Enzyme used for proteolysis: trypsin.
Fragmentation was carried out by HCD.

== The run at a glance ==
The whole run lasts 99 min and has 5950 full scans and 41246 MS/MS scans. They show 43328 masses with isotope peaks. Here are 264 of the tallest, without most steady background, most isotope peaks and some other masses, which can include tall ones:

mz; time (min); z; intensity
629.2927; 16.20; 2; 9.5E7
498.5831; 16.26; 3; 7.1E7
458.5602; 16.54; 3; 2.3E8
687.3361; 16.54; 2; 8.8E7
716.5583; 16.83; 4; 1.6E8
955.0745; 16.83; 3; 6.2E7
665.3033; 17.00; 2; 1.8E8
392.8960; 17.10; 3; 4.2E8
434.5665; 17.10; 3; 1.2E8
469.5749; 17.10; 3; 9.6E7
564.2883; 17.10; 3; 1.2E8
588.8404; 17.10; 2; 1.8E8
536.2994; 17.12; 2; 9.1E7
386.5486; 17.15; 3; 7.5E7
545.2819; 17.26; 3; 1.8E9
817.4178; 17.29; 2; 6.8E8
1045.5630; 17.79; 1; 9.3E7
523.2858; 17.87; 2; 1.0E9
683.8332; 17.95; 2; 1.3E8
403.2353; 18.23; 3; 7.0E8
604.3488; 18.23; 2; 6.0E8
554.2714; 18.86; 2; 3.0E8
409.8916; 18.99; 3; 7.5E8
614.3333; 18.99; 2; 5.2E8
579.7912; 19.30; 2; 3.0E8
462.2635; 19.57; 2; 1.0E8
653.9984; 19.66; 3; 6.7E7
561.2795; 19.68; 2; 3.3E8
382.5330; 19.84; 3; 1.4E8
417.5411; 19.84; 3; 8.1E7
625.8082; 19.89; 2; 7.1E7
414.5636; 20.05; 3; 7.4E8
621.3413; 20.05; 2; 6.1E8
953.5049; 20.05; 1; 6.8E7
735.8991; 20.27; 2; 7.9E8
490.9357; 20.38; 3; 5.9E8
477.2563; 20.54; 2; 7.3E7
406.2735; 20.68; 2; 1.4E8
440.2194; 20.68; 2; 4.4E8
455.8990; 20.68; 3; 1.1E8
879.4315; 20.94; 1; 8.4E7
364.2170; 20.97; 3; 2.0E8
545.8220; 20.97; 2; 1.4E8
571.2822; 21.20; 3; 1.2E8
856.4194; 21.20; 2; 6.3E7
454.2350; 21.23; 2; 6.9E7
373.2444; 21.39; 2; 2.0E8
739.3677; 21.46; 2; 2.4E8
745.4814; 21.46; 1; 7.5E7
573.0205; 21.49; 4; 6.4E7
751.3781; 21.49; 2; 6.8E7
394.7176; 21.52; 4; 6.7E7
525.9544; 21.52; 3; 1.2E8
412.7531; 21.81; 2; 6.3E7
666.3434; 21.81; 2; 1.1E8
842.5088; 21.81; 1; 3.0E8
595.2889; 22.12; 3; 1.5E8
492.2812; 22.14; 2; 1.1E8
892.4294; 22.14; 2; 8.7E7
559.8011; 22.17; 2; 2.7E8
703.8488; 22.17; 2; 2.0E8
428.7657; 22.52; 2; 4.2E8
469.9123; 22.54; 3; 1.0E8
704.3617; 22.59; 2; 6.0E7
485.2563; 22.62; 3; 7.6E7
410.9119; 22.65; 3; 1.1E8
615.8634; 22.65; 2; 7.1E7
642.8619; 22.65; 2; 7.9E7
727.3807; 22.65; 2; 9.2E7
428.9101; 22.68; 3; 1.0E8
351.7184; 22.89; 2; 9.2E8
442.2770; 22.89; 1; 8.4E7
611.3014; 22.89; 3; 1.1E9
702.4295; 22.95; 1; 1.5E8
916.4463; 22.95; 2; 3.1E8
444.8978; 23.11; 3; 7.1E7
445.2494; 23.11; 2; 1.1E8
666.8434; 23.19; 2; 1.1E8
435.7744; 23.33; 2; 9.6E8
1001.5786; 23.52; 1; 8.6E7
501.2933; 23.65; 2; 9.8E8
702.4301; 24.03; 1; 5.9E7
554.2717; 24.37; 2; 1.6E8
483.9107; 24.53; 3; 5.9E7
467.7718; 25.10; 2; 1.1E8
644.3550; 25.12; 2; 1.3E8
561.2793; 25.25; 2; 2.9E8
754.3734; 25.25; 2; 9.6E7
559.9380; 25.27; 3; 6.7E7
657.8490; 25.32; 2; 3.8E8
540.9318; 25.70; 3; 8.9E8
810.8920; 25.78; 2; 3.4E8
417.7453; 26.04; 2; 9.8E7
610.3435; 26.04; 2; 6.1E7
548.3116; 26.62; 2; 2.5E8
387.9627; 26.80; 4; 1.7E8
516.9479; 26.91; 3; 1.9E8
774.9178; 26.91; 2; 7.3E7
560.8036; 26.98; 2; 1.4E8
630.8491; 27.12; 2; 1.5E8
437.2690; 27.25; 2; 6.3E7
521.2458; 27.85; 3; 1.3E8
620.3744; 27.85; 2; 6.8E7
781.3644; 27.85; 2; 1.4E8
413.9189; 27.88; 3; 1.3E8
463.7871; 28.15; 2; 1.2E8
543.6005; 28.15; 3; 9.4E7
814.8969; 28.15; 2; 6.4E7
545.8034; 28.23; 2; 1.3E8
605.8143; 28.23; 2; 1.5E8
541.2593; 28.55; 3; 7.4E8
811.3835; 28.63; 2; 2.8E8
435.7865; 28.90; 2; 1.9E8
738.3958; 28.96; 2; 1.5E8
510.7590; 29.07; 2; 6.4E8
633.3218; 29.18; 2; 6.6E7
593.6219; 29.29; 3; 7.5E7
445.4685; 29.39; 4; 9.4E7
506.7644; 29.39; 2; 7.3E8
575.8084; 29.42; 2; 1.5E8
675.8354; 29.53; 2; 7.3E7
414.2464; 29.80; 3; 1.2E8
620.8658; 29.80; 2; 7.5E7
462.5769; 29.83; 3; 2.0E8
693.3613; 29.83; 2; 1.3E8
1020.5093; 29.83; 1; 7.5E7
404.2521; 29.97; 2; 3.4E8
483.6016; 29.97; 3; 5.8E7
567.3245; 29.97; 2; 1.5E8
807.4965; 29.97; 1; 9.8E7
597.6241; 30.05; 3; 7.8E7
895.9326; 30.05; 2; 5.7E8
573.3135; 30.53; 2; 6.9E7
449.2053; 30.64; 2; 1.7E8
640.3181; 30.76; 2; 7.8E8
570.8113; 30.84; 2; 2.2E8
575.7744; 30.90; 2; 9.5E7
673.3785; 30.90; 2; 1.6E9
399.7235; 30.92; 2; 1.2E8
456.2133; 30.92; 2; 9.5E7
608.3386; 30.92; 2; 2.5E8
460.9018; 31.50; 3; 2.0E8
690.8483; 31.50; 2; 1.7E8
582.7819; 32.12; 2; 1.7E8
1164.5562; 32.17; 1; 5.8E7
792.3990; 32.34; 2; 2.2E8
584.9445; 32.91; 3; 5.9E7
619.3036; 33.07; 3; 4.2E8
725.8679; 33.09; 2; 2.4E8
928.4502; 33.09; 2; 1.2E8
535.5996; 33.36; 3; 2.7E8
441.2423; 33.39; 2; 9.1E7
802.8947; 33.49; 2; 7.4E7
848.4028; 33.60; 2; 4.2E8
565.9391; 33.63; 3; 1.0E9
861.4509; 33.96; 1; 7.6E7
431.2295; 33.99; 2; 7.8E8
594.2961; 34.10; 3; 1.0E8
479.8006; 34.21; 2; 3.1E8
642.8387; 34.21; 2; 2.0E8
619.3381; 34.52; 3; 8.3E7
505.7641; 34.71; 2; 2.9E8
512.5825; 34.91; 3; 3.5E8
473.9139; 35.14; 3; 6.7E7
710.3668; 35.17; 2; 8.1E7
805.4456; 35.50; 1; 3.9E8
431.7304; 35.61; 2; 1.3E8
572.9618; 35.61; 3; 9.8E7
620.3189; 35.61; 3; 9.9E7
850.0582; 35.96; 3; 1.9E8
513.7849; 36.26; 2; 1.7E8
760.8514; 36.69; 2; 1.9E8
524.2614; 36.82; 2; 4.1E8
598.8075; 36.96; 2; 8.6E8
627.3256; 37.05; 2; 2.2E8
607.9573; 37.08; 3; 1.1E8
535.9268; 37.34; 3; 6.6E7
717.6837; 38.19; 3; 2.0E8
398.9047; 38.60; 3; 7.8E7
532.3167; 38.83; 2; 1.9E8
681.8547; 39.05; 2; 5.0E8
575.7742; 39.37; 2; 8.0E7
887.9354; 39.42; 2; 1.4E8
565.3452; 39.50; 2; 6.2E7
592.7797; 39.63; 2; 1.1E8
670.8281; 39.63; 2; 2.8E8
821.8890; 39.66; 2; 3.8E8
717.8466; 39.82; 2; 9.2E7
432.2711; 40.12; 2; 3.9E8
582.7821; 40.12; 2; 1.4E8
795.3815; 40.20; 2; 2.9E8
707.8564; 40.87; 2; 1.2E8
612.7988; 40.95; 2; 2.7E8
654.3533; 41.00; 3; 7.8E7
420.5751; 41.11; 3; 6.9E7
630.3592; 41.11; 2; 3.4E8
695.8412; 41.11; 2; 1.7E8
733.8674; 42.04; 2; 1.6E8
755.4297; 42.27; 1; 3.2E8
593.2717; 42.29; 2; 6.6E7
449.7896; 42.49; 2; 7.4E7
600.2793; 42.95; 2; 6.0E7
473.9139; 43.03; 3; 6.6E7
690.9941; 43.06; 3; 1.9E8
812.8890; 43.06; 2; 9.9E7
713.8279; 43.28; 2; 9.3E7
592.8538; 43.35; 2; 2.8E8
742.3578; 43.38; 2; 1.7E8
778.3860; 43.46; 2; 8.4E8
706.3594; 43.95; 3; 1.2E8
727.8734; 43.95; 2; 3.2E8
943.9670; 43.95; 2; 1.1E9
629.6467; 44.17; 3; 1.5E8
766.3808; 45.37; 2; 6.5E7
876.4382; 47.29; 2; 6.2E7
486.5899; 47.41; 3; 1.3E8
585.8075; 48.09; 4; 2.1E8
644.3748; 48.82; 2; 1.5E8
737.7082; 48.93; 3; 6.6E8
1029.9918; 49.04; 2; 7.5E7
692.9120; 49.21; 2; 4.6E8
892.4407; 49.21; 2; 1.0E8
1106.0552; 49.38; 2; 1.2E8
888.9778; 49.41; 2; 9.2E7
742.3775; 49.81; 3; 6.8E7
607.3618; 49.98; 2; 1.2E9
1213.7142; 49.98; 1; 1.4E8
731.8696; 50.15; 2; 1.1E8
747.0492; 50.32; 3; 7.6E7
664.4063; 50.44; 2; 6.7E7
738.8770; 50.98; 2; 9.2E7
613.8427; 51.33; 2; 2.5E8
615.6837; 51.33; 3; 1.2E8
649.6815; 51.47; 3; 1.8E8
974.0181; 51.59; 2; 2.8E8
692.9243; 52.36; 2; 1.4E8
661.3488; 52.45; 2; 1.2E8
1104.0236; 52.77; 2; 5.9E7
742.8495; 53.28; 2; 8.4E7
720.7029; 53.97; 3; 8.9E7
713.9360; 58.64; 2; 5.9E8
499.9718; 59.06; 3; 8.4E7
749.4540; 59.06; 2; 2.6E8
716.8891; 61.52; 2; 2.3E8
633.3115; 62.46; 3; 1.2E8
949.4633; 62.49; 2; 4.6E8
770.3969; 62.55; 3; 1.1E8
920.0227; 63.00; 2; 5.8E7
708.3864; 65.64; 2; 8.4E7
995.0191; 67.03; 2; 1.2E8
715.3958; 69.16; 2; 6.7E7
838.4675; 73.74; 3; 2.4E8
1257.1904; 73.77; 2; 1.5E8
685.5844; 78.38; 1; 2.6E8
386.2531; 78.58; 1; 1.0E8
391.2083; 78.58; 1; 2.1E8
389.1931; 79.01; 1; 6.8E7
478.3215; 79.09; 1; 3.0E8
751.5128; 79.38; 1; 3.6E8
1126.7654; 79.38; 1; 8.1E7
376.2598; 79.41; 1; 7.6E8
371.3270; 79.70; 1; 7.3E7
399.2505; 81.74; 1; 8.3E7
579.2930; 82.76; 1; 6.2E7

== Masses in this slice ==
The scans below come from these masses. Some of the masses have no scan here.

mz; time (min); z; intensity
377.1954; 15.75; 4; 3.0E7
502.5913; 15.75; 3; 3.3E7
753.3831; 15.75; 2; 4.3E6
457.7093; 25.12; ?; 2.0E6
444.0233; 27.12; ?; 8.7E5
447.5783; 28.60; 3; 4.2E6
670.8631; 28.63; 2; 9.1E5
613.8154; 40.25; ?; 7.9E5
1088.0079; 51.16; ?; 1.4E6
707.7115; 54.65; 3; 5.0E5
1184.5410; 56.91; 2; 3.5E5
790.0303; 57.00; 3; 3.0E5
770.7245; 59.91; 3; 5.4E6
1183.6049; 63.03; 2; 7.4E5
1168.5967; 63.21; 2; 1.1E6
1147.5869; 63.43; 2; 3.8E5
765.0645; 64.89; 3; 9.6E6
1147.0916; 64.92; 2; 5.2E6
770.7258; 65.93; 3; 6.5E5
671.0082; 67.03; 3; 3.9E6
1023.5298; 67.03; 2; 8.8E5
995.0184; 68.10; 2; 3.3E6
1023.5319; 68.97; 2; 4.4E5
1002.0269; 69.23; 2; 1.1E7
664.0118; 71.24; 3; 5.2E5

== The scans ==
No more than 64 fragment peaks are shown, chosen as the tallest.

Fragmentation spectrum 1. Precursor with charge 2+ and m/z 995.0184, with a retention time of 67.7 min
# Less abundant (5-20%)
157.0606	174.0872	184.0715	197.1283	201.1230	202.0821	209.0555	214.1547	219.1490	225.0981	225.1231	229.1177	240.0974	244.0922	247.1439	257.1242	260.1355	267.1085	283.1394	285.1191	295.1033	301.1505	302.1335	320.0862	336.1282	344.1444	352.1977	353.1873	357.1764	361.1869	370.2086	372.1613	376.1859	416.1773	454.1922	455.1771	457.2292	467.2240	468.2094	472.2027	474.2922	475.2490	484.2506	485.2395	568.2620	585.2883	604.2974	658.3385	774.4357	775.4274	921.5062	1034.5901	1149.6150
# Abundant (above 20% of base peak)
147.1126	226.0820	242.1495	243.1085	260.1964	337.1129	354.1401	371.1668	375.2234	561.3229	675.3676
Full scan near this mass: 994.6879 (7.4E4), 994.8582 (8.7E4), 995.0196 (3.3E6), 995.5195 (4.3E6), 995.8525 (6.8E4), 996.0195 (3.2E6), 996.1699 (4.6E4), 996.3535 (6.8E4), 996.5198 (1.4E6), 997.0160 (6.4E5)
Peptide candidates:
  NQQLQDLDIFVNSVDIK: 0.85
  NQQLQDLDLFVNSVDLK: 0.15
I/L variants: identical fragment masses.
Explained peaks (first sequence): b2 = 243.1085 | b3 = 371.1668 | b2-NH3 = 226.0820 | y2 = 260.1964 | b3-NH3 = 354.1401 | y6 = 675.3676 | y3 = 375.2234 | y1 = 147.1126 | y5 = 561.3229 | internal-QL = 242.1495 | y8 = 921.5062 | internal-NSVD = 416.1773 | internal-QD = 244.0922 | internal-DLD = 344.1444 | b4 = 484.2506 | y7 = 774.4357 | internal-DL = 229.1177 | internal-DIF = 376.1859 | internal-SVD = 302.1335 | internal-DL-CO = 201.1230 | internal-QL-CO = 214.1547 | internal-LQD = 357.1764 | b4-NH3 = 467.2240 | internal-QDLD = 472.2027 | b2-H2O = 225.0981 | internal-DLDI = 457.2292 | internal-NS = 202.0821 | internal-NS-CO = 174.0872 | y4 = 474.2922 | y10 = 1149.6150 | y9 = 1034.5901 | internal-NS-H2O = 184.0715 | internal-QQ = 257.1242 | internal-VNS = 301.1505 | internal-FV = 247.1439 | internal-QQL = 370.2086 | internal-VNS-H2O = 283.1394 | y6-NH3 = 658.3385 | internal-FVN = 361.1869 | internal-FV-CO = 219.1490

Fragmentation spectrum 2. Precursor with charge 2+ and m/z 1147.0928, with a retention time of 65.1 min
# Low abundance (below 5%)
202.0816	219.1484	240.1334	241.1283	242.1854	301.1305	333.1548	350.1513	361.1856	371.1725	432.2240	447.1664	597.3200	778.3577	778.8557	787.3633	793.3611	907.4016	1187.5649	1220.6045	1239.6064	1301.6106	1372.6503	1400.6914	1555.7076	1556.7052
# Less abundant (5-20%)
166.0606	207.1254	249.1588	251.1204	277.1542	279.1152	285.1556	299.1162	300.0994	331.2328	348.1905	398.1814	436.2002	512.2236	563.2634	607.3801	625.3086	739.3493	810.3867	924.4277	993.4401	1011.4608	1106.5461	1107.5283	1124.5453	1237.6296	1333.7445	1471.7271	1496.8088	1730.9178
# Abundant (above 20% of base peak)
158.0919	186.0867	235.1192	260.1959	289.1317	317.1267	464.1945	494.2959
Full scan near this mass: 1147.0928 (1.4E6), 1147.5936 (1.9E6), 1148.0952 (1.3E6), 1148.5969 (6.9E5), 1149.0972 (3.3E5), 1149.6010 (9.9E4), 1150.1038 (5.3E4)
Peptide candidates:
  NAMFVPHYNLNANSIIYALK: 0.50
  NAMFVPHYNLNANSILYALK: 0.50
I/L variants: identical fragment masses.
Explained peaks (first sequence): b3 = 317.1267 | internal-PH = 235.1192 | b2 = 186.0867 | a3 = 289.1317 | b4 = 464.1945 | y2 = 260.1959 | y4 = 494.2959 | a2 = 158.0919 | y3 = 331.2328 | internal-MF = 279.1152 | y15 = 1730.9178 | internal-IYA = 348.1905 | internal-PH-CO = 207.1254 | internal-MF-CO = 251.1204 | b3-NH3 = 300.0994 | internal-PHYN = 512.2236 | internal-PHYNL = 625.3086 | y5 = 607.3801 | internal-PHY = 398.1814 | internal-IY = 277.1542 | internal-PHYNLN = 739.3493 | b5 = 563.2634 | y13 = 1496.8088 | internal-IY-CO = 249.1588 | b3-H2O = 299.1162 | a4 = 436.2002 | y12 = 1333.7445 | internal-HY = 301.1305 | y2-H2O = 242.1854 | b14-NH3 2+ = 778.8557 | b14-NH3 = 1556.7052 | b10 = 1187.5649 | internal-AMF = 350.1513 | b14 2+ = 787.3633 | b12 = 1372.6503 | b14-H2O 2+ = 778.3577 | b4-NH3 = 447.1664 | b11 = 1301.6106 | b14-H2O = 1555.7076 | internal-NS = 202.0816

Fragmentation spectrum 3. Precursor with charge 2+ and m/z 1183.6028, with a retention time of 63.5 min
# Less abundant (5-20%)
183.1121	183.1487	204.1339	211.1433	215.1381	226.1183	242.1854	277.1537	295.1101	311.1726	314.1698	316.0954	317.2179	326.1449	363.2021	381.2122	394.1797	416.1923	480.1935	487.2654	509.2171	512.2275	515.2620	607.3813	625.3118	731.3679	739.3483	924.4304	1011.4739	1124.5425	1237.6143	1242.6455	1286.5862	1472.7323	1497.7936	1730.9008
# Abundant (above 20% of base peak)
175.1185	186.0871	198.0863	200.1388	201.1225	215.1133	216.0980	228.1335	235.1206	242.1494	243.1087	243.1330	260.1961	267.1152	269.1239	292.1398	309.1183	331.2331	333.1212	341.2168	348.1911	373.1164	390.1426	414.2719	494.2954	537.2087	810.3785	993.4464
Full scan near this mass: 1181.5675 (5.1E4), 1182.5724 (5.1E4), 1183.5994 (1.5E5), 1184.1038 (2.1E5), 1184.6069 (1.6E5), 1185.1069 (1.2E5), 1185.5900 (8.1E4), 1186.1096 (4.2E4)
Peptide candidates:
  (+57.02)-NAM(+15.99)FVPHYNLNANSIIYALK: 0.20
  (+57.02)-NAM(+15.99)FVPHYNLNANSILYALK: 0.20
I/L variants: identical fragment masses.
Explained peaks (first sequence): b2 = 243.1087 | b3 = 390.1426 | b3-NH3 = 373.1164 | y2 = 260.1961 | a2 = 215.1133 | y4 = 494.2954 | y3 = 331.2331 | b4 = 537.2087 | internal-IYA = 348.1911 | b3-CH4SO = 326.1449 | y5 = 607.3813 | y15 = 1730.9008 | internal-PHYN = 512.2275 | internal-PHYNLN = 739.3483 | y2-H2O = 242.1854 | internal-PHYNL = 625.3118 | internal-M(+15.99)FV = 394.1797 | a4 = 509.2171

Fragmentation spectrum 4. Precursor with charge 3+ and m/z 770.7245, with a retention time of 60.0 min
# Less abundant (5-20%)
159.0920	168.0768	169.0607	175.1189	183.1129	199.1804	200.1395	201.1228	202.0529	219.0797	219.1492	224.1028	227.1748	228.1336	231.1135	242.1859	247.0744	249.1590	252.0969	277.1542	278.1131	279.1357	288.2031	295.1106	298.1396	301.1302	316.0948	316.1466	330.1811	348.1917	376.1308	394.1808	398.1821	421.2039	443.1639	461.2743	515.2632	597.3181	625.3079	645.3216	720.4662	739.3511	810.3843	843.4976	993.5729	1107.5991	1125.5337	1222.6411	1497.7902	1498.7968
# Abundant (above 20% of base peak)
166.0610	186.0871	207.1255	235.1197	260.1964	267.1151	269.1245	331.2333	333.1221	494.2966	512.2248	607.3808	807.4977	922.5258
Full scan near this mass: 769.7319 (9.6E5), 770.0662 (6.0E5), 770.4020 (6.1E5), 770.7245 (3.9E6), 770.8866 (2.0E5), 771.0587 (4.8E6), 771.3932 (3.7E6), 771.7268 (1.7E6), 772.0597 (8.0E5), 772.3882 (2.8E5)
Peptide candidates:
  NAM(+15.99)FVPHYNLNAN(+0.98)SIIYALK: 0.50
  NAM(+15.99)FVPHYNLNAN(+0.98)SILYALK: 0.50
I/L variants: identical fragment masses.
Explained peaks (first sequence): y4 = 494.2966 | b3 = 333.1221 | b2 = 186.0871 | y2 = 260.1964 | y3 = 331.2333 | internal-PHYN = 512.2248 | y7 = 807.4977 | y5 = 607.3808 | y8 = 922.5258 | b3-CH4SO = 269.1245 | internal-IYA = 348.1917 | b3-NH3 = 316.0948 | internal-PHYNL = 625.3079 | internal-PHYNLN = 739.3511 | b7-H2O 2+ = 398.1821 | internal-M(+15.99)FV = 394.1808 | y10 = 1107.5991 | b2-NH3 = 169.0607 | y6 = 720.4662 | y2-H2O = 242.1859 | y13 M+1 = 1498.7968 | y13 = 1497.7902 | b2-H2O = 168.0768 | internal-IIYA = 461.2743 | b5-CH4SO = 515.2632

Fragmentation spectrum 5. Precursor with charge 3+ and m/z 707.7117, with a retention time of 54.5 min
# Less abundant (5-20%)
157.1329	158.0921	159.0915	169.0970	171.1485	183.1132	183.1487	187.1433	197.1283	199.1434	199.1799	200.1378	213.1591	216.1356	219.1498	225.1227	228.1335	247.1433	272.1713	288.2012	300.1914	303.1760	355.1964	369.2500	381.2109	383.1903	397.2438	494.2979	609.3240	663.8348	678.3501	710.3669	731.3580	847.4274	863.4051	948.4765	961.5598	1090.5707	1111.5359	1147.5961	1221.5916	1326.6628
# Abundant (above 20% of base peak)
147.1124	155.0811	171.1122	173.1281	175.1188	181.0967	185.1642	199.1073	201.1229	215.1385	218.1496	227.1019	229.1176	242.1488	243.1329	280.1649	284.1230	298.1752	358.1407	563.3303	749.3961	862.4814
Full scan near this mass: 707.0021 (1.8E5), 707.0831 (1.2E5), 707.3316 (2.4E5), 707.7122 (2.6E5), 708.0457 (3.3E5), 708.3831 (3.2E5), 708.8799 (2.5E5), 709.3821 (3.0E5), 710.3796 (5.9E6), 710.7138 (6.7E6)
Peptide candidates:
  (+43.01)-LEPTVVLSKYTHTDIYAK: 0.45
  LEPTVVLSK(+43.01)YTHTDIYAK: 0.05
The site of the modification is ambiguous.
Explained peaks (first sequence): y2-NH3 = 201.1229 | y1 = 147.1124 | y2 = 218.1496 | y3 = 381.2109 | b3 = 383.1903 | y8 = 948.4765 | y6 = 710.3669 | y9 = 1111.5359 | y7 = 847.4274 | a3 = 355.1964 | y2-H2O = 200.1378 | y11 2+ = 663.8348 | y11 = 1326.6628 | y4 = 494.2979 | y5 = 609.3240

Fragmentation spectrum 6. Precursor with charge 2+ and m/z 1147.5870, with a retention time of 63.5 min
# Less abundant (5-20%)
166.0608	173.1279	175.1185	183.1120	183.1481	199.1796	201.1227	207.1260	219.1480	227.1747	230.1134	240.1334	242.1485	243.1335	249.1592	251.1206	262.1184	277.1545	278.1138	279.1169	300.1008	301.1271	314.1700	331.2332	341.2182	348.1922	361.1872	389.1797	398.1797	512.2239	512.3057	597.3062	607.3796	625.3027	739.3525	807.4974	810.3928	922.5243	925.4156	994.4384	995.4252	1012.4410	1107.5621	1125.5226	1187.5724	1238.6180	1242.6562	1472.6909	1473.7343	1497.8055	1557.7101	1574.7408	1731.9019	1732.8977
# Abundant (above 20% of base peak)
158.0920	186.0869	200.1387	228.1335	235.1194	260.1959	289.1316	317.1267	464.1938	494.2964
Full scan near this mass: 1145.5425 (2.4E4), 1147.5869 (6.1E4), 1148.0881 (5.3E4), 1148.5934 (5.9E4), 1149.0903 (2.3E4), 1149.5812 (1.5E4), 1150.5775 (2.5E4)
Peptide candidates:
  NAMFVPHYNLNAN(+0.98)SIIYALK: 0.50
  NAMFVPHYNLNAN(+0.98)SILYALK: 0.50
I/L variants: identical fragment masses.
Explained peaks (first sequence): b3 = 317.1267 | internal-PH = 235.1194 | b2 = 186.0869 | internal-NL-CO = 200.1387 | y4 = 494.2964 | b4 = 464.1938 | y2 = 260.1959 | a3 = 289.1316 | a2 = 158.0920 | internal-NL = 228.1335 | y3 = 331.2332 | y7 = 807.4974 | internal-PHYN = 512.2239 | internal-IYA = 348.1922 | internal-MF = 279.1169 | internal-SI = 201.1227 | internal-MF-CO = 251.1206 | y5 = 607.3796 | internal-IY = 277.1545 | y15 M+1 = 1732.8977 | internal-PHY = 398.1797 | internal-IY-CO = 249.1592 | b3-NH3 = 300.1008 | y8 = 922.5243 | y15 = 1731.9019 | internal-II-CO = 199.1796 | internal-PHYNLN = 739.3525 | internal-SI-H2O = 183.1120 | internal-SI-CO = 173.1279 | internal-YN = 278.1138 | internal-HY = 301.1271 | b10 = 1187.5724 | internal-II = 227.1747

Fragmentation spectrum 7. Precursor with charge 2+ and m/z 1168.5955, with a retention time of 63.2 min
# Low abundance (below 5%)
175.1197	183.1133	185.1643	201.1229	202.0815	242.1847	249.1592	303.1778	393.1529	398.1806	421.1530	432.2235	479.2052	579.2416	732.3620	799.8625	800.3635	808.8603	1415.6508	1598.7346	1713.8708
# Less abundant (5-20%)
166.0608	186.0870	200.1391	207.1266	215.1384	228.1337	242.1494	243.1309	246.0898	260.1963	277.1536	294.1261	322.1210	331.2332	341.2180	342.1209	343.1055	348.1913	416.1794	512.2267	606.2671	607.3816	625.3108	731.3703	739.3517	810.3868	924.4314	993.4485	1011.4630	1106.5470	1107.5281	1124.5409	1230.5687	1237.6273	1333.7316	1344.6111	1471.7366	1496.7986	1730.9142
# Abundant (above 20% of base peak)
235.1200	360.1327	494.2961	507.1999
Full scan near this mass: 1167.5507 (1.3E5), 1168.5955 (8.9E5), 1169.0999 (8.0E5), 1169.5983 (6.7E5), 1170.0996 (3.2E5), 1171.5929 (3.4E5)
Peptide candidates:
  (+43.01)-NAMFVPHYNLNANSIIYALK: 0.30
  (+43.01)-NAMFVPHYNLNANSILYALK: 0.30
I/L variants: identical fragment masses.
Explained peaks (first sequence): b3 = 360.1327 | internal-PH = 235.1200 | b4 = 507.1999 | y4 = 494.2961 | internal-NA = 186.0870 | y2 = 260.1963 | internal-NL-CO = 200.1391 | y3 = 331.2332 | internal-NL = 228.1337 | y15 = 1730.9142 | b3-NH3 = 343.1055 | internal-PHYN = 512.2267 | internal-IY = 277.1536 | b5 = 606.2671 | y5 = 607.3816 | internal-IYA = 348.1913 | internal-PHYNL = 625.3108 | internal-PHYNLN = 739.3517 | b3-H2O = 342.1209 | y13 = 1496.7986 | b10 = 1230.5687 | b11 = 1344.6111 | y12 = 1333.7316 | y2-H2O = 242.1847 | a4 = 479.2052 | internal-IY-CO = 249.1592 | internal-SI-H2O = 183.1133 | internal-SI = 201.1229 | internal-PHY = 398.1806 | b12 = 1415.6508 | b14-H2O 2+ M+1 = 800.3635 | b14 2+ = 808.8603 | b14-H2O 2+ = 799.8625 | internal-NS = 202.0815

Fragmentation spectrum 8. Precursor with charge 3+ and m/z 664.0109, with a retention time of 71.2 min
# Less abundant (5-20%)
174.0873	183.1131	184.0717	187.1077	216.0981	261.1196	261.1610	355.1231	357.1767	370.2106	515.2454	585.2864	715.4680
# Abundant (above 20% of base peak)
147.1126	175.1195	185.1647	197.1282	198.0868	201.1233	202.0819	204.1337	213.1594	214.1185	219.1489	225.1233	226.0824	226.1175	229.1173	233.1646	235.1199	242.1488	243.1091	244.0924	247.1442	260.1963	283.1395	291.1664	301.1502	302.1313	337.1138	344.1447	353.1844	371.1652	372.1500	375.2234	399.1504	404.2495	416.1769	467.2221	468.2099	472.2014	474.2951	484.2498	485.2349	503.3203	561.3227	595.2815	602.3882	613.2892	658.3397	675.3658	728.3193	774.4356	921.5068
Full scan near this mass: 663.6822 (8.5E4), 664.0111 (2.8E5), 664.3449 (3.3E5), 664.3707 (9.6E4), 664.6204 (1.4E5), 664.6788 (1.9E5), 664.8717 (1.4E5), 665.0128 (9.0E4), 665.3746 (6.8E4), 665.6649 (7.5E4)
Peptide candidates:
  NQQ(+0.98)LQDLDLFVNSVDLK: 0.35
  N(+0.98)QQLQDLDLFVNSVDLK: 0.25
  N(+0.98)QQLQDLDIFVNSVDIK: 0.25
  NQ(+0.98)QLQDLDLFVNSVDLK: 0.10
Explained peaks (first sequence): y2 = 260.1963 | y1 = 147.1126 | b3 = 372.1500 | y6 = 675.3658 | y3 = 375.2234 | b4 = 485.2349 | internal-NSVD = 416.1769 | y7 = 774.4356 | y8 = 921.5068 | internal-VNS-H2O = 283.1395 | internal-VNS = 301.1502 | b2 = 243.1091 | y5 = 561.3227 | b4-NH3 = 468.2099 | internal-DLD = 344.1447 | b2-NH3 = 226.0824 | b4-H2O = 467.2221 | y4 = 474.2951 | internal-QDLD = 472.2014 | b6 = 728.3193 | b5-H2O = 595.2815 | b5 = 613.2892 | b3-NH3 = 355.1231 | internal-LQD = 357.1767

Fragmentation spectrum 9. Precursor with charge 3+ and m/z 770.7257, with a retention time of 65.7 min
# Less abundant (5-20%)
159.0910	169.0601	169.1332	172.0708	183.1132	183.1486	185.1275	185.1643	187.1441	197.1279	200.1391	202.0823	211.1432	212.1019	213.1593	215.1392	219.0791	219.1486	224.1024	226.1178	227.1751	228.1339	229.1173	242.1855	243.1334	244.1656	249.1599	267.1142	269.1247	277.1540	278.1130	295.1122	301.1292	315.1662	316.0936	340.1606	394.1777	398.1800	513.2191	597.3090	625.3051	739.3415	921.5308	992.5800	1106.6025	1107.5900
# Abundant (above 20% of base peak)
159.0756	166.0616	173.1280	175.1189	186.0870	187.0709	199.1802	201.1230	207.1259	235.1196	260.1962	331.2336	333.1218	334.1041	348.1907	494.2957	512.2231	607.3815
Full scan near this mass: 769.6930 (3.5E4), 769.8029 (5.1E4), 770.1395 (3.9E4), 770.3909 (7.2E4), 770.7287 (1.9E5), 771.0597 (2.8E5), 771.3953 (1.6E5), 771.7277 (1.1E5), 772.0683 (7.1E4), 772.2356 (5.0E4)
Peptide candidates:
  NAM(+15.99)FVPHYNLN(+0.98)ANSIIYALK: 0.40
  NAM(+15.99)FVPHYN(+0.98)LNANSIIYALK: 0.30
  N(+0.98)AM(+15.99)FVPHYNLNANSIIYALK: 0.05
  N(+0.98)AM(+15.99)FVPHYNLNANSILYALK: 0.05
Explained peaks (first sequence): y4 = 494.2957 | y2 = 260.1962 | b2 = 186.0870 | y3 = 331.2336 | y5 = 607.3815 | internal-IYA = 348.1907 | b3 = 333.1218 | internal-PHYN = 512.2231 | internal-M(+15.99)FV = 394.1777 | internal-PHYNL = 625.3051 | b3-CH4SO = 269.1247 | b3-NH3 = 316.0936 | b7-H2O 2+ = 398.1800 | y9 = 992.5800 | internal-NSI = 315.1662 | y2-H2O = 242.1855 | y8 = 921.5308 | b2-NH3 = 169.0601 | y10 = 1107.5900

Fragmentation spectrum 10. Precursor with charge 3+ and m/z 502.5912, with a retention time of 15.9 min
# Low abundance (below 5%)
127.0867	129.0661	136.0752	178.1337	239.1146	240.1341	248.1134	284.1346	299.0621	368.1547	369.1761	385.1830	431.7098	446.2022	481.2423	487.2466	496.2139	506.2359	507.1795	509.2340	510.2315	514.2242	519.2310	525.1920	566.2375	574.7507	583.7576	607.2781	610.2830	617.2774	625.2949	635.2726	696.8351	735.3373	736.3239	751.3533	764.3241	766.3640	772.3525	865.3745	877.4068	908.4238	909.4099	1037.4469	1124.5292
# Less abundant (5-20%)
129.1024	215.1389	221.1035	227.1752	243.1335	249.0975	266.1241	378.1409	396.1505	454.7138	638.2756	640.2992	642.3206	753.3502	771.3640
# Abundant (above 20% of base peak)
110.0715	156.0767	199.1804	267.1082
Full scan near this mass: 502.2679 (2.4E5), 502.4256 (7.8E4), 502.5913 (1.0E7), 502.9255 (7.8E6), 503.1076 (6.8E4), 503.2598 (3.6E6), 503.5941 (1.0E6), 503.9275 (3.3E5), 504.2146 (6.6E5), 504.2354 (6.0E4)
Peptide candidates:
  ILLEEHEKETQH: 0.99
Explained peaks: y1 = 156.0767 | immonium H = 110.0715 | a2 = 199.1804 | y2-NH3 = 267.1082 | b2 = 227.1752 | internal-LE-CO = 215.1389 | internal-LE = 243.1335 | y7 2+ = 454.7138 | internal-EEH = 396.1505 | y5 = 642.3206 | y10 2+ = 640.2992 | internal-EEH-H2O = 378.1409 | y6-H2O = 753.3502 | y6 = 771.3640 | y2-H2O = 266.1241 | y8-H2O 2+ = 510.2315 | y3 = 385.1830 | y7 = 908.4238 | internal-LEEH = 509.2340 | y9-H2O 2+ = 574.7507 | y9 2+ = 583.7576 | y2 = 284.1346 | y4 = 514.2242 | y8 2+ = 519.2310 | y7-NH3 2+ = 446.2022 | y5-NH3 = 625.2949 | internal-EEHE = 525.1920 | y11 2+ = 696.8351 | y3-NH3 = 368.1547 | y4-H2O = 496.2139

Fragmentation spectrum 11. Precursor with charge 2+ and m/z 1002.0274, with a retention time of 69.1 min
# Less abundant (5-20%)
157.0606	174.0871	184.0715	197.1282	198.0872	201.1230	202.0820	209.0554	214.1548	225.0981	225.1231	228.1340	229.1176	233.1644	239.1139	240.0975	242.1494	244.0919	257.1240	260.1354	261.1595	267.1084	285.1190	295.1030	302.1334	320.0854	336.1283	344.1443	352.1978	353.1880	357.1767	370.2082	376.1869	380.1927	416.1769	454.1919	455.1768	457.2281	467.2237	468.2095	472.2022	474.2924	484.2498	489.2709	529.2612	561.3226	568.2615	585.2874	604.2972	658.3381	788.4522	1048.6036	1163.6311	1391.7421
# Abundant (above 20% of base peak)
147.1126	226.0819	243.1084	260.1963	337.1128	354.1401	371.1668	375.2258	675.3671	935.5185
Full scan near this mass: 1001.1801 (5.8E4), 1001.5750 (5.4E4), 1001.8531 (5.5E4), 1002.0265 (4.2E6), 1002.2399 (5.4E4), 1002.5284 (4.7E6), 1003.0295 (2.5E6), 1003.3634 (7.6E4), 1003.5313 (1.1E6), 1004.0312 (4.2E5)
Peptide candidates: unknown

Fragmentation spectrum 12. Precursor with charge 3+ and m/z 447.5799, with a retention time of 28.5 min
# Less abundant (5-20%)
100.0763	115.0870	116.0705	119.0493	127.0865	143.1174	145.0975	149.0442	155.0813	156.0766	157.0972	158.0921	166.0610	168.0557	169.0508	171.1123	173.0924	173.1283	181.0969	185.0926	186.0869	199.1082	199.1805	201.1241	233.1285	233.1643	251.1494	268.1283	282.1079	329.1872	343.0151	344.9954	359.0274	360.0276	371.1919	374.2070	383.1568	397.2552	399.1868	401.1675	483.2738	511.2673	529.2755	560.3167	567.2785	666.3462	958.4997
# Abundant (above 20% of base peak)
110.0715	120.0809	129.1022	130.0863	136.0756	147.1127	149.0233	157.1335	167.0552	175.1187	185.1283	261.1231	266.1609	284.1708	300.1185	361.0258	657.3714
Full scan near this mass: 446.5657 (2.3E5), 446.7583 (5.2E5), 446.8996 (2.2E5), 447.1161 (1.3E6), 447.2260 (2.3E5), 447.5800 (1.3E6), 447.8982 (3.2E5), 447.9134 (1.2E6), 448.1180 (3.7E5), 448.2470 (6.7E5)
Peptide candidates:
  LATPSDVPYIHK: 0.99
Explained peaks: immonium H = 110.0715 | immonium Y = 136.0756 | y1-H2O = 129.1022 | internal-PSD = 300.1185 | y2 = 284.1708 | a2 = 157.1335 | b2 = 185.1283 | y2-H2O = 266.1609 | y5 = 657.3714 | y1 = 147.1127 | y1-NH3 = 130.0863 | internal-PSD-H2O = 282.1079 | y3 = 397.2552 | internal-TPSD = 401.1675 | y4 = 560.3167 | y5 2+ = 329.1872 | y8 = 958.4997 | internal-PSDV = 399.1868 | internal-PYIH = 511.2673 | b6-H2O = 567.2785 | b7-H2O = 666.3462 | internal-PYI = 374.2070

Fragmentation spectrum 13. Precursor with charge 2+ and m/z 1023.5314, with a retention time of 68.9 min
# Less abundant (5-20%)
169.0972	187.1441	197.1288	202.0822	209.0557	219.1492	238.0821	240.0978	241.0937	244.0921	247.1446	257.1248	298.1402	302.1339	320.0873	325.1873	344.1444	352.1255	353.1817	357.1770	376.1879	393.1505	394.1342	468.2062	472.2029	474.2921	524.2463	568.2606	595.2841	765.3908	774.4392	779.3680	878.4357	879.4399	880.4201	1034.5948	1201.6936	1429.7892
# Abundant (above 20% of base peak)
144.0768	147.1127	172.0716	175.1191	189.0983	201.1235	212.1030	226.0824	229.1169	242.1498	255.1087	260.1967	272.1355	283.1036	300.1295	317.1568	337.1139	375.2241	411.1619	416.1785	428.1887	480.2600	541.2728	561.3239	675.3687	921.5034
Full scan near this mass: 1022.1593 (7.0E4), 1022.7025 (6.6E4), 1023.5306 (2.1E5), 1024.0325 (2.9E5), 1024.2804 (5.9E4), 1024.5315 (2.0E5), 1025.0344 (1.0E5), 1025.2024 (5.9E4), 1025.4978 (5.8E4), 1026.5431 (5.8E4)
Peptide candidates:
  (+57.02)-NQQLQDLDLFVNSVDLK: 0.45
  (+57.02)-NQQLQDLDIFVNSVDIK: 0.45
I/L variants: identical fragment masses.
Explained peaks (first sequence): b2 = 300.1295 | b3 = 428.1887 | b2-NH3 = 283.1036 | b3-NH3 = 411.1619 | y2 = 260.1967 | y6 = 675.3687 | b1 = 172.0716 | a1 = 144.0768 | y1 = 147.1127 | y3 = 375.2241 | y8 = 921.5034 | internal-DL-CO = 201.1235 | internal-QL = 242.1498 | y5 = 561.3239 | internal-NSVD = 416.1785 | b4 = 541.2728 | internal-DL = 229.1169 | a2 = 272.1355 | y7 = 774.4392 | internal-DLD = 344.1444 | internal-DLF = 376.1879 | internal-QD = 244.0921 | internal-QDLD = 472.2029 | b7-NH3 = 880.4201 | internal-LQD = 357.1770 | internal-SVD = 302.1339 | internal-NS = 202.0822 | b7-H2O = 879.4399 | y4 = 474.2921 | internal-FV-CO = 219.1492 | internal-FV = 247.1446 | internal-QQ = 257.1248 | b4-NH3 = 524.2463 | y9 = 1034.5948

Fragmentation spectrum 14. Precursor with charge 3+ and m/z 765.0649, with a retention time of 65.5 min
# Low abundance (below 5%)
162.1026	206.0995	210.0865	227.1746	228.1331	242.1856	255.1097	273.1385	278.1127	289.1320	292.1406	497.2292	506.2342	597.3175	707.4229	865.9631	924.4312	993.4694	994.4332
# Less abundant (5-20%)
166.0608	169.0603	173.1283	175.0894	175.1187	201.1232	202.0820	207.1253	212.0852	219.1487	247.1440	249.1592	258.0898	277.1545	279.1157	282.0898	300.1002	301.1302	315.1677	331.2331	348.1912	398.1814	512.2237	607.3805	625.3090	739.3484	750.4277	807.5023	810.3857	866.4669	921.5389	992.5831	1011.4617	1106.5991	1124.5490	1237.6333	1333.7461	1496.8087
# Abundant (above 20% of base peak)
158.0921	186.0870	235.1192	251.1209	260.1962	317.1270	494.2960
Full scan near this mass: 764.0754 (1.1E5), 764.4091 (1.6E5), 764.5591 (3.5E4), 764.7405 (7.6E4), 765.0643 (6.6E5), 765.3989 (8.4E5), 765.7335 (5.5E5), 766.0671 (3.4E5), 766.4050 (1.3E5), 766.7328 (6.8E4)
Peptide candidates:
  NAMFVPHYNLNANSIIYALK: 0.50
  NAMFVPHYNLNANSILYALK: 0.50
I/L variants: identical fragment masses.
Explained peaks (first sequence): a2 = 158.0921 | internal-PH = 235.1192 | b2 = 186.0870 | b3 = 317.1270 | y4 = 494.2960 | y2 = 260.1962 | internal-MF-CO = 251.1209 | y3 = 331.2331 | internal-MF = 279.1157 | internal-PH-CO = 207.1253 | internal-FV-CO = 219.1487 | y5 = 607.3805 | internal-IYA = 348.1912 | b3-NH3 = 300.1002 | internal-PHYN = 512.2237 | internal-IY = 277.1545 | internal-SI-CO = 173.1283 | internal-PHYNL = 625.3090 | internal-PHY = 398.1814 | internal-SI = 201.1232 | y13 = 1496.8087 | internal-HY = 301.1302 | internal-PHYNLN = 739.3484 | y12 = 1333.7461 | internal-IY-CO = 249.1592 | y9 = 992.5831 | internal-FV = 247.1440 | internal-NS = 202.0820 | b2-NH3 = 169.0603 | y7 = 807.5023 | y8 = 921.5389 | internal-NSI = 315.1677 | y15 2+ M+1 = 866.4669 | internal-YN = 278.1127 | y2-H2O = 242.1856 | a3 = 289.1320 | internal-NL = 228.1331 | y15 2+ = 865.9631 | internal-II = 227.1746

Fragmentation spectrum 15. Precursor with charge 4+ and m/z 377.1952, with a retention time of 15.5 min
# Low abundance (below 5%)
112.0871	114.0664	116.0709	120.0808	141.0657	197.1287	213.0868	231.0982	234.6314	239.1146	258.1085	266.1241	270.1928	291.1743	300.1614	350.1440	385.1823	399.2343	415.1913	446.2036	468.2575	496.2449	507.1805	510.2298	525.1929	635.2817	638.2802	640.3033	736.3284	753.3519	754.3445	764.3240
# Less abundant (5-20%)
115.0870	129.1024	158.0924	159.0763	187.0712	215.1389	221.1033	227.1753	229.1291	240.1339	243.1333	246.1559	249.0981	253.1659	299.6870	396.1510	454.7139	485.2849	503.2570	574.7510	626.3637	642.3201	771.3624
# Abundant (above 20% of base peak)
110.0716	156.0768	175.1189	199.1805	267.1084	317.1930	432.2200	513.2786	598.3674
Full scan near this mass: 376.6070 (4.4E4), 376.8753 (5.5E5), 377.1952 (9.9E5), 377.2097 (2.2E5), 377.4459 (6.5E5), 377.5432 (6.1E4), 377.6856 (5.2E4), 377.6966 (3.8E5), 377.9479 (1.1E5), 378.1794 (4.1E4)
Same neutral mass as scan 10, at another charge and at about the same time. Shared peaks include scan 10's b2, y1, y3, y5, y6, y7 2+ and y10 2+.
Peptide candidates:
  ILLEEHEKETQH: 0.98
Explained peaks: immonium H = 110.0716 | y1 = 156.0768 | a2 = 199.1805 | y2-NH3 = 267.1084 | internal-LE-CO = 215.1389 | y7 2+ = 454.7139 | internal-EEH = 396.1510 | y9-H2O 2+ = 574.7510 | y5 = 642.3201 | internal-LE = 243.1333 | b2 = 227.1753 | y6 = 771.3624 | y6-H2O = 753.3519 | y2-H2O = 266.1241 | y8-H2O 2+ = 510.2298 | y3 = 385.1823 | internal-ET = 231.0982 | y7-NH3 2+ = 446.2036 | internal-EEHE = 525.1929 | y10 2+ = 640.3033 | internal-ET-H2O = 213.0868

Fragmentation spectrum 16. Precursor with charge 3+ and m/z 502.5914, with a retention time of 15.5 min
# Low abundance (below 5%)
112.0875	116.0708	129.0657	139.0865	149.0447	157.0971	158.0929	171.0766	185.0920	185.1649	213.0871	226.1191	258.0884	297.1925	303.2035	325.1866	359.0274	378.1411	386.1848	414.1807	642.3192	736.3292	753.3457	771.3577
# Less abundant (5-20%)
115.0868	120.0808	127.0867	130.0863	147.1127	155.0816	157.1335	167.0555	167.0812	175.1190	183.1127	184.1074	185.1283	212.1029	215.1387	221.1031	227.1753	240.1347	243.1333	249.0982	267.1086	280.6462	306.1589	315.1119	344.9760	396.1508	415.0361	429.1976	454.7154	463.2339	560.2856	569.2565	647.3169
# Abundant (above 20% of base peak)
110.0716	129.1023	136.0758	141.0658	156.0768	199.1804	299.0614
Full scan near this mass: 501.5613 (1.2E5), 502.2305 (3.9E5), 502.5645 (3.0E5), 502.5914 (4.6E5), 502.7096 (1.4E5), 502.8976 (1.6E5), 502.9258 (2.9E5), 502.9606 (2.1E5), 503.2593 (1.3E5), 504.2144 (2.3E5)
The same precursor as scan 10 and at about the same time. The peaks in common include scan 10's b2, y1, y5, y6 and y7 2+.
Peptide candidates:
  ILLEEHEKETQH: 0.65
Explained peaks: immonium H = 110.0716 | y1 = 156.0768 | a2 = 199.1804 | y2-NH3 = 267.1086 | b2 = 227.1753 | y7 2+ = 454.7154 | internal-EEH = 396.1508 | internal-EEH-H2O = 378.1411 | y6 2+ = 386.1848 | y6 = 771.3577 | y6-H2O = 753.3457 | y5 = 642.3192

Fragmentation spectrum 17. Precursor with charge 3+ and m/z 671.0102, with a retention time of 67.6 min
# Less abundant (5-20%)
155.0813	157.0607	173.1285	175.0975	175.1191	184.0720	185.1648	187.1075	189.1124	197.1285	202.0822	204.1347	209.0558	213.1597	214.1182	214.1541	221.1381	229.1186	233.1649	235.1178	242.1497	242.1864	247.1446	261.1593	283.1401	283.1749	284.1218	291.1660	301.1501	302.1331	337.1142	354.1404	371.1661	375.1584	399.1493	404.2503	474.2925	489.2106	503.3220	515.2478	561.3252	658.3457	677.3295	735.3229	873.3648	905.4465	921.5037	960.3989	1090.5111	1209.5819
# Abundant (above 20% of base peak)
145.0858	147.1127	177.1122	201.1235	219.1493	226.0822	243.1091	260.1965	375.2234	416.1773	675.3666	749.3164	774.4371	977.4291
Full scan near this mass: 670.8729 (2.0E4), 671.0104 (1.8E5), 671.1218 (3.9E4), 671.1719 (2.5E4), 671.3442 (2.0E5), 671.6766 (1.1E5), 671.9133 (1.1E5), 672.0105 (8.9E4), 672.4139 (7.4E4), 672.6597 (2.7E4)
Peptide candidates:
  NQQLQDLDLFVNSVDLK with a sodium ion in place of a proton (+21.982 Da) (unlocalised): 0.45
  NQQLQDLDIFVNSVDIK plus a sodium ion in place of a proton (+21.982 Da), site not determined: 0.45
I/L variants: identical fragment masses.
Explained peaks (first sequence): b8 = 977.4291 | y2 = 260.1965 | y1 = 147.1127 | internal-DL-CO = 201.1235 | b2-NH3 = 226.0822 | y6 = 675.3666 | y3 = 375.2234 | internal-NSVD = 416.1773 | b2 = 243.1091 | internal-FV-CO = 219.1493 | y7 = 774.4371 | internal-VNS = 301.1501 | internal-NS = 202.0822 | internal-NS-H2O = 184.0720 | b8-NH3 = 960.3989 | internal-SVD = 302.1331 | y8 = 921.5037 | y5 = 561.3252 | b9 = 1090.5111 | internal-VNS-H2O = 283.1401 | internal-DL = 229.1186 | b3 = 371.1661 | internal-SV = 187.1075 | internal-VN = 214.1182 | internal-FV = 247.1446 | internal-SVD-H2O = 284.1218 | internal-LF-CO = 233.1649 | y6-NH3 = 658.3457 | y4 = 474.2925 | y2-H2O = 242.1864 | b3-NH3 = 354.1404 | internal-LF = 261.1593 | internal-QL-CO = 214.1541 | internal-QL = 242.1497

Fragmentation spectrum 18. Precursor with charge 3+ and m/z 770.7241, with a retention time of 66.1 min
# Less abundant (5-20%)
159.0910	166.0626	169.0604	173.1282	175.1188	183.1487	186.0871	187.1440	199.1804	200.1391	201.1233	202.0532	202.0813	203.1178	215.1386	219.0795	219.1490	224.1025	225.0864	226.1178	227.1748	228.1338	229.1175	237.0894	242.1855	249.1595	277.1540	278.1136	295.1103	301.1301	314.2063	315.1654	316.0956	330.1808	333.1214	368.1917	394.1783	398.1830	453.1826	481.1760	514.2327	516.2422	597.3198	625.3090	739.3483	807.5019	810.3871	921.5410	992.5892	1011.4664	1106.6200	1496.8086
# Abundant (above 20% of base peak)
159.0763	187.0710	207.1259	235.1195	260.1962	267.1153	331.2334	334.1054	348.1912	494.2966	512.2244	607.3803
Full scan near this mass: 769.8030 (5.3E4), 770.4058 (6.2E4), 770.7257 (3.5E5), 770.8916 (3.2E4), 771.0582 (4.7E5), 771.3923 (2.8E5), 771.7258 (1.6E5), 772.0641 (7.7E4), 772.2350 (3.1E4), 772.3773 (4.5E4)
Peptide candidates:
  N(+0.98)AM(+15.99)FVPHYNLNANSIIYALK: 0.50
  N(+0.98)AM(+15.99)FVPHYNLNANSILYALK: 0.50
I/L variants: identical fragment masses.
Explained peaks (first sequence): b2 = 187.0710 | a2 = 159.0763 | b3 = 334.1054 | y4 = 494.2966 | y2 = 260.1962 | y3 = 331.2334 | y5 = 607.3803 | internal-IYA = 348.1912 | internal-PHYN = 512.2244 | b3-H2O = 316.0956 | internal-M(+15.99)FV = 394.1783 | internal-PHYNL = 625.3090 | y7 = 807.5019 | internal-PHYNLN = 739.3483 | b4 = 481.1760 | internal-NSI = 315.1654 | b2-H2O = 169.0604 | internal-PHY = 398.1830 | y8 = 921.5410 | y10 = 1106.6200 | y2-H2O = 242.1855 | b5-CH4SO = 516.2422 | y13 = 1496.8086 | a4 = 453.1826 | y3-NH3 = 314.2063

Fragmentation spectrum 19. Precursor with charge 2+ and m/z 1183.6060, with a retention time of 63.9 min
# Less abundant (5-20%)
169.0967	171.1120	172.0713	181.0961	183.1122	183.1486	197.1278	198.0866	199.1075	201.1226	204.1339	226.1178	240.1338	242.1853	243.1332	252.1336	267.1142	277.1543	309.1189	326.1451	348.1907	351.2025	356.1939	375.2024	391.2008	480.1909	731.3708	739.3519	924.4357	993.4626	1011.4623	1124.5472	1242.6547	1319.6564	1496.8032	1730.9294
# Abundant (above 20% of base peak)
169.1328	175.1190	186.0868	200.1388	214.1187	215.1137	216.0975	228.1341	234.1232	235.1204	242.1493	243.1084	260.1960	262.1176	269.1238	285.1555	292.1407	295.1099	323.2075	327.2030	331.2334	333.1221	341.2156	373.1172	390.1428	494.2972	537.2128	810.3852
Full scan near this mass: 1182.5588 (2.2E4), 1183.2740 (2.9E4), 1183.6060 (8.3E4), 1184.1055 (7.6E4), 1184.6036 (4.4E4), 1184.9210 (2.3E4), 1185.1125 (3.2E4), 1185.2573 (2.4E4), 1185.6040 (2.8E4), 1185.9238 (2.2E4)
Peptide candidates:
  (+57.02)-NAM(+15.99)FVPHYNLNANSIIYALK: 0.20
  (+57.02)-NAM(+15.99)FVPHYNLNANSILYALK: 0.20
I/L variants: identical fragment masses.
Explained peaks (first sequence): b2 = 243.1084 | b3 = 390.1428 | b3-NH3 = 373.1172 | y4 = 494.2972 | a2 = 215.1137 | b4 = 537.2128 | y2 = 260.1960 | y3 = 331.2334 | b3-CH4SO = 326.1451 | y15 = 1730.9294 | internal-IYA = 348.1907 | internal-PHYNLN = 739.3519 | y13 = 1496.8032 | b1 = 172.0713 | y2-H2O = 242.1853

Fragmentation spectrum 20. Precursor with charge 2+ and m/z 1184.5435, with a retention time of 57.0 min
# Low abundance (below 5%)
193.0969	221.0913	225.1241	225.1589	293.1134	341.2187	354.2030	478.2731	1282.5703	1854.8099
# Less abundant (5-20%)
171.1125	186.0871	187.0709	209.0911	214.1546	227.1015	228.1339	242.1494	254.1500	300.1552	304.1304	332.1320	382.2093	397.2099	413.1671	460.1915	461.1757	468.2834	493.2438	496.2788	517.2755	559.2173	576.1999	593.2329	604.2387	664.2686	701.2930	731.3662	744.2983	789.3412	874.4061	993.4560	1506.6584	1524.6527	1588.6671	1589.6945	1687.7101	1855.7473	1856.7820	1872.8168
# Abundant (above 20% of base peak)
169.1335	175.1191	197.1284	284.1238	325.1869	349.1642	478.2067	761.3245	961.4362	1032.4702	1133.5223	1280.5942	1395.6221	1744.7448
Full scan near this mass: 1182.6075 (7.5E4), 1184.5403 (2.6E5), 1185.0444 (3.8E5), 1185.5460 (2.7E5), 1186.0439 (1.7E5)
Peptide candidates:
  LGEPVQGYEDFTASLPADEC(+71.04)R: 0.90
Explained peaks: y6 = 761.3245 | internal-PV-CO = 169.1335 | y3 = 478.2067 | internal-PVQ = 325.1869 | y2 = 349.1642 | internal-PV = 197.1284 | y15 = 1744.7448 | y11 = 1280.5942 | y1 = 175.1191 | internal-GEP = 284.1238 | y10 = 1133.5223 | y9 = 1032.4702 | y8 = 961.4362 | y12 = 1395.6221 | y13 = 1524.6527 | internal-EP = 227.1015 | y7 = 874.4061 | b2 = 171.1125 | y6-NH3 = 744.2983 | y4 = 593.2329 | y16-NH3 = 1855.7473 | b3 = 300.1552 | internal-GE = 187.0709 | internal-PVQG = 382.2093 | y14 = 1687.7101 | y4-NH3 = 576.1999 | internal-PADE = 413.1671 | internal-VQ = 228.1339 | y13-H2O = 1506.6584 | b5 = 496.2788 | y3-H2O = 460.1915 | a5 = 468.2834 | internal-QG = 186.0871 | y16 = 1872.8168 | y5 = 664.2686 | internal-EP-H2O = 209.0911 | y3-NH3 = 461.1757 | b4 = 397.2099 | internal-GY = 221.0913 | y16-H2O = 1854.8099 | internal-YE = 293.1134 | internal-GY-CO = 193.0969 | b5-H2O = 478.2731

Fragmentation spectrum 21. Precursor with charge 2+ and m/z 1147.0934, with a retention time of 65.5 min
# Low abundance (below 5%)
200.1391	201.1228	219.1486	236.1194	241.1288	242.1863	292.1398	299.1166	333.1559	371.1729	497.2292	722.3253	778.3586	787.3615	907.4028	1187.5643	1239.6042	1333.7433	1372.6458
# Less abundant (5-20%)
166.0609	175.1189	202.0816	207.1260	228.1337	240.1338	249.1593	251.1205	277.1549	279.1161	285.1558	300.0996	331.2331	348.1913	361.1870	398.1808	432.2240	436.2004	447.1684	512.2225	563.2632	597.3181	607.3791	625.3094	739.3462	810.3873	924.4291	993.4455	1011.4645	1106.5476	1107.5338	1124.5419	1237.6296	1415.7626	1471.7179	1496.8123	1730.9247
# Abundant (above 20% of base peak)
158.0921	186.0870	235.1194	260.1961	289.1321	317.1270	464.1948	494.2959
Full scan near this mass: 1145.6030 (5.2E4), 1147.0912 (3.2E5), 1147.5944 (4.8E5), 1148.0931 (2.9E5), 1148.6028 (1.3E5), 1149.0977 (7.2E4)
Peptide candidates:
  NAMFVPHYNLNANSIIYALK: 0.50
  NAMFVPHYNLNANSILYALK: 0.50
I/L variants: identical fragment masses.
Explained peaks (first sequence): b3 = 317.1270 | internal-PH = 235.1194 | b2 = 186.0870 | a3 = 289.1321 | b4 = 464.1948 | y4 = 494.2959 | y2 = 260.1961 | a2 = 158.0921 | y3 = 331.2331 | internal-MF = 279.1161 | y15 = 1730.9247 | internal-IYA = 348.1913 | b3-NH3 = 300.0996 | internal-IY = 277.1549 | internal-PHYNL = 625.3094 | internal-PHYN = 512.2225 | internal-MF-CO = 251.1205 | y5 = 607.3791 | b5 = 563.2632 | internal-PHY = 398.1808 | y13 = 1496.8123 | internal-IY-CO = 249.1593 | internal-NS = 202.0816 | internal-PHYNLN = 739.3462 | a4 = 436.2004 | internal-NL = 228.1337 | b4-NH3 = 447.1684 | y12 = 1333.7433 | b12 = 1372.6458 | b10 = 1187.5643 | b14-H2O 2+ = 778.3586 | b3-H2O = 299.1166 | y2-H2O = 242.1863 | b14 2+ = 787.3615 | internal-SI = 201.1228 | internal-NL-CO = 200.1391

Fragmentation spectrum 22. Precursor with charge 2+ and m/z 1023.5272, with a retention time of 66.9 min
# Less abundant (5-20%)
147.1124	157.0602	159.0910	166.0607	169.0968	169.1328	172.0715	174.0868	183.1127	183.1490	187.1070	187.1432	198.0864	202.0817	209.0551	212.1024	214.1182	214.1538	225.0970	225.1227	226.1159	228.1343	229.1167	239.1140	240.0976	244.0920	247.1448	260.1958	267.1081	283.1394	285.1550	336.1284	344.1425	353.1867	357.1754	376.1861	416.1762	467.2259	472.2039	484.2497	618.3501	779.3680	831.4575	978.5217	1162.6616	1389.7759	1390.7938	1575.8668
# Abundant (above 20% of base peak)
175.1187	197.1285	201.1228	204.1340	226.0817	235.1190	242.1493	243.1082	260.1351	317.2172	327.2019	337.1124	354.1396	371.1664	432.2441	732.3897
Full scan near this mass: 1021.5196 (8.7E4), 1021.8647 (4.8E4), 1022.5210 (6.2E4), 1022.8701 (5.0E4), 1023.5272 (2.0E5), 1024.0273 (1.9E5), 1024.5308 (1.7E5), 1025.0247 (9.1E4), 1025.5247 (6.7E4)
Peptide candidates:
  NQQLQDLDLFVNSVDLK(+57.02): 0.65
Explained peaks: b2 = 243.1082 | b3 = 371.1664 | y2 = 317.2172 | b2-NH3 = 226.0817 | y1 = 204.1340 | b3-NH3 = 354.1396 | internal-QL = 242.1493 | y6 = 732.3897 | y3 = 432.2441 | internal-DL-CO = 201.1228 | internal-NSVD = 416.1762 | b4 = 484.2497 | y8 = 978.5217 | internal-DL = 229.1167 | y1-NH3 = 187.1070 | y5 = 618.3501 | b4-NH3 = 467.2259 | internal-QD = 244.0920 | y7 = 831.4575 | internal-DLD = 344.1425 | internal-DLF = 376.1861 | internal-QL-CO = 214.1538 | b2-H2O = 225.0970 | internal-NS = 202.0817 | internal-VN = 214.1182 | internal-FV = 247.1448 | internal-NS-CO = 174.0868 | internal-LQD = 357.1754 | internal-QDLD = 472.2039

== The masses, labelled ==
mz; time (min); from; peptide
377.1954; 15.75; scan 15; ILLEEHEKETQH
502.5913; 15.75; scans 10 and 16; ILLEEHEKETQH
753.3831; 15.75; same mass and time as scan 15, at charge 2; ILLEEHEKETQH
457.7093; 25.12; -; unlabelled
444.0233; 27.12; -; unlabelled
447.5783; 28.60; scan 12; LATPSDVPYIHK
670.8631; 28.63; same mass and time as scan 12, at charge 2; LATPSDVPYIHK
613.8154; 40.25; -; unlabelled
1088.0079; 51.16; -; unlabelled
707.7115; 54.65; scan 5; (+43.01)-LEPTVVLSKYTHTDIYAK (only a guess)
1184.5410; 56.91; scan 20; LGEPVQGYEDFTASLPADEC(+71.04)R
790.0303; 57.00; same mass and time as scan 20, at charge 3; LGEPVQGYEDFTASLPADEC(+71.04)R
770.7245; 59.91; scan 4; NAM(+15.99)FVPHYNLNAN(+0.98)SIIYALK (I or L uncertain)
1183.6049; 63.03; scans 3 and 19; (+57.02)-NAM(+15.99)FVPHYNLNANSIIYALK (only a guess)
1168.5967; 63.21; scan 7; (+43.01)-NAMFVPHYNLNANSIIYALK (only a guess)
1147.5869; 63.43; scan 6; NAMFVPHYNLNAN(+0.98)SIIYALK (I or L uncertain)
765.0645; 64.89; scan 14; NAMFVPHYNLNANSIIYALK (I or L uncertain)
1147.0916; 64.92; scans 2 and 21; NAMFVPHYNLNANSIIYALK (I or L uncertain)
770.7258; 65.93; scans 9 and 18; N(+0.98)AM(+15.99)FVPHYNLNANSIIYALK (I or L uncertain)
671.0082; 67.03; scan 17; NQQLQDLDLFVNSVDLK with a sodium ion in place of a proton (+21.982 Da); the site is not settled (I or L uncertain)
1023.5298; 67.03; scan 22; NQQLQDLDLFVNSVDLK(+57.02) (uncertain)
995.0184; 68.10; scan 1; NQQLQDLDIFVNSVDIK
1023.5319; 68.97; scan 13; (+57.02)-NQQLQDLDLFVNSVDLK (I or L uncertain)
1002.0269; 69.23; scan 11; unlabelled
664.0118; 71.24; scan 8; NQQ(+0.98)LQDLDLFVNSVDLK (site uncertain)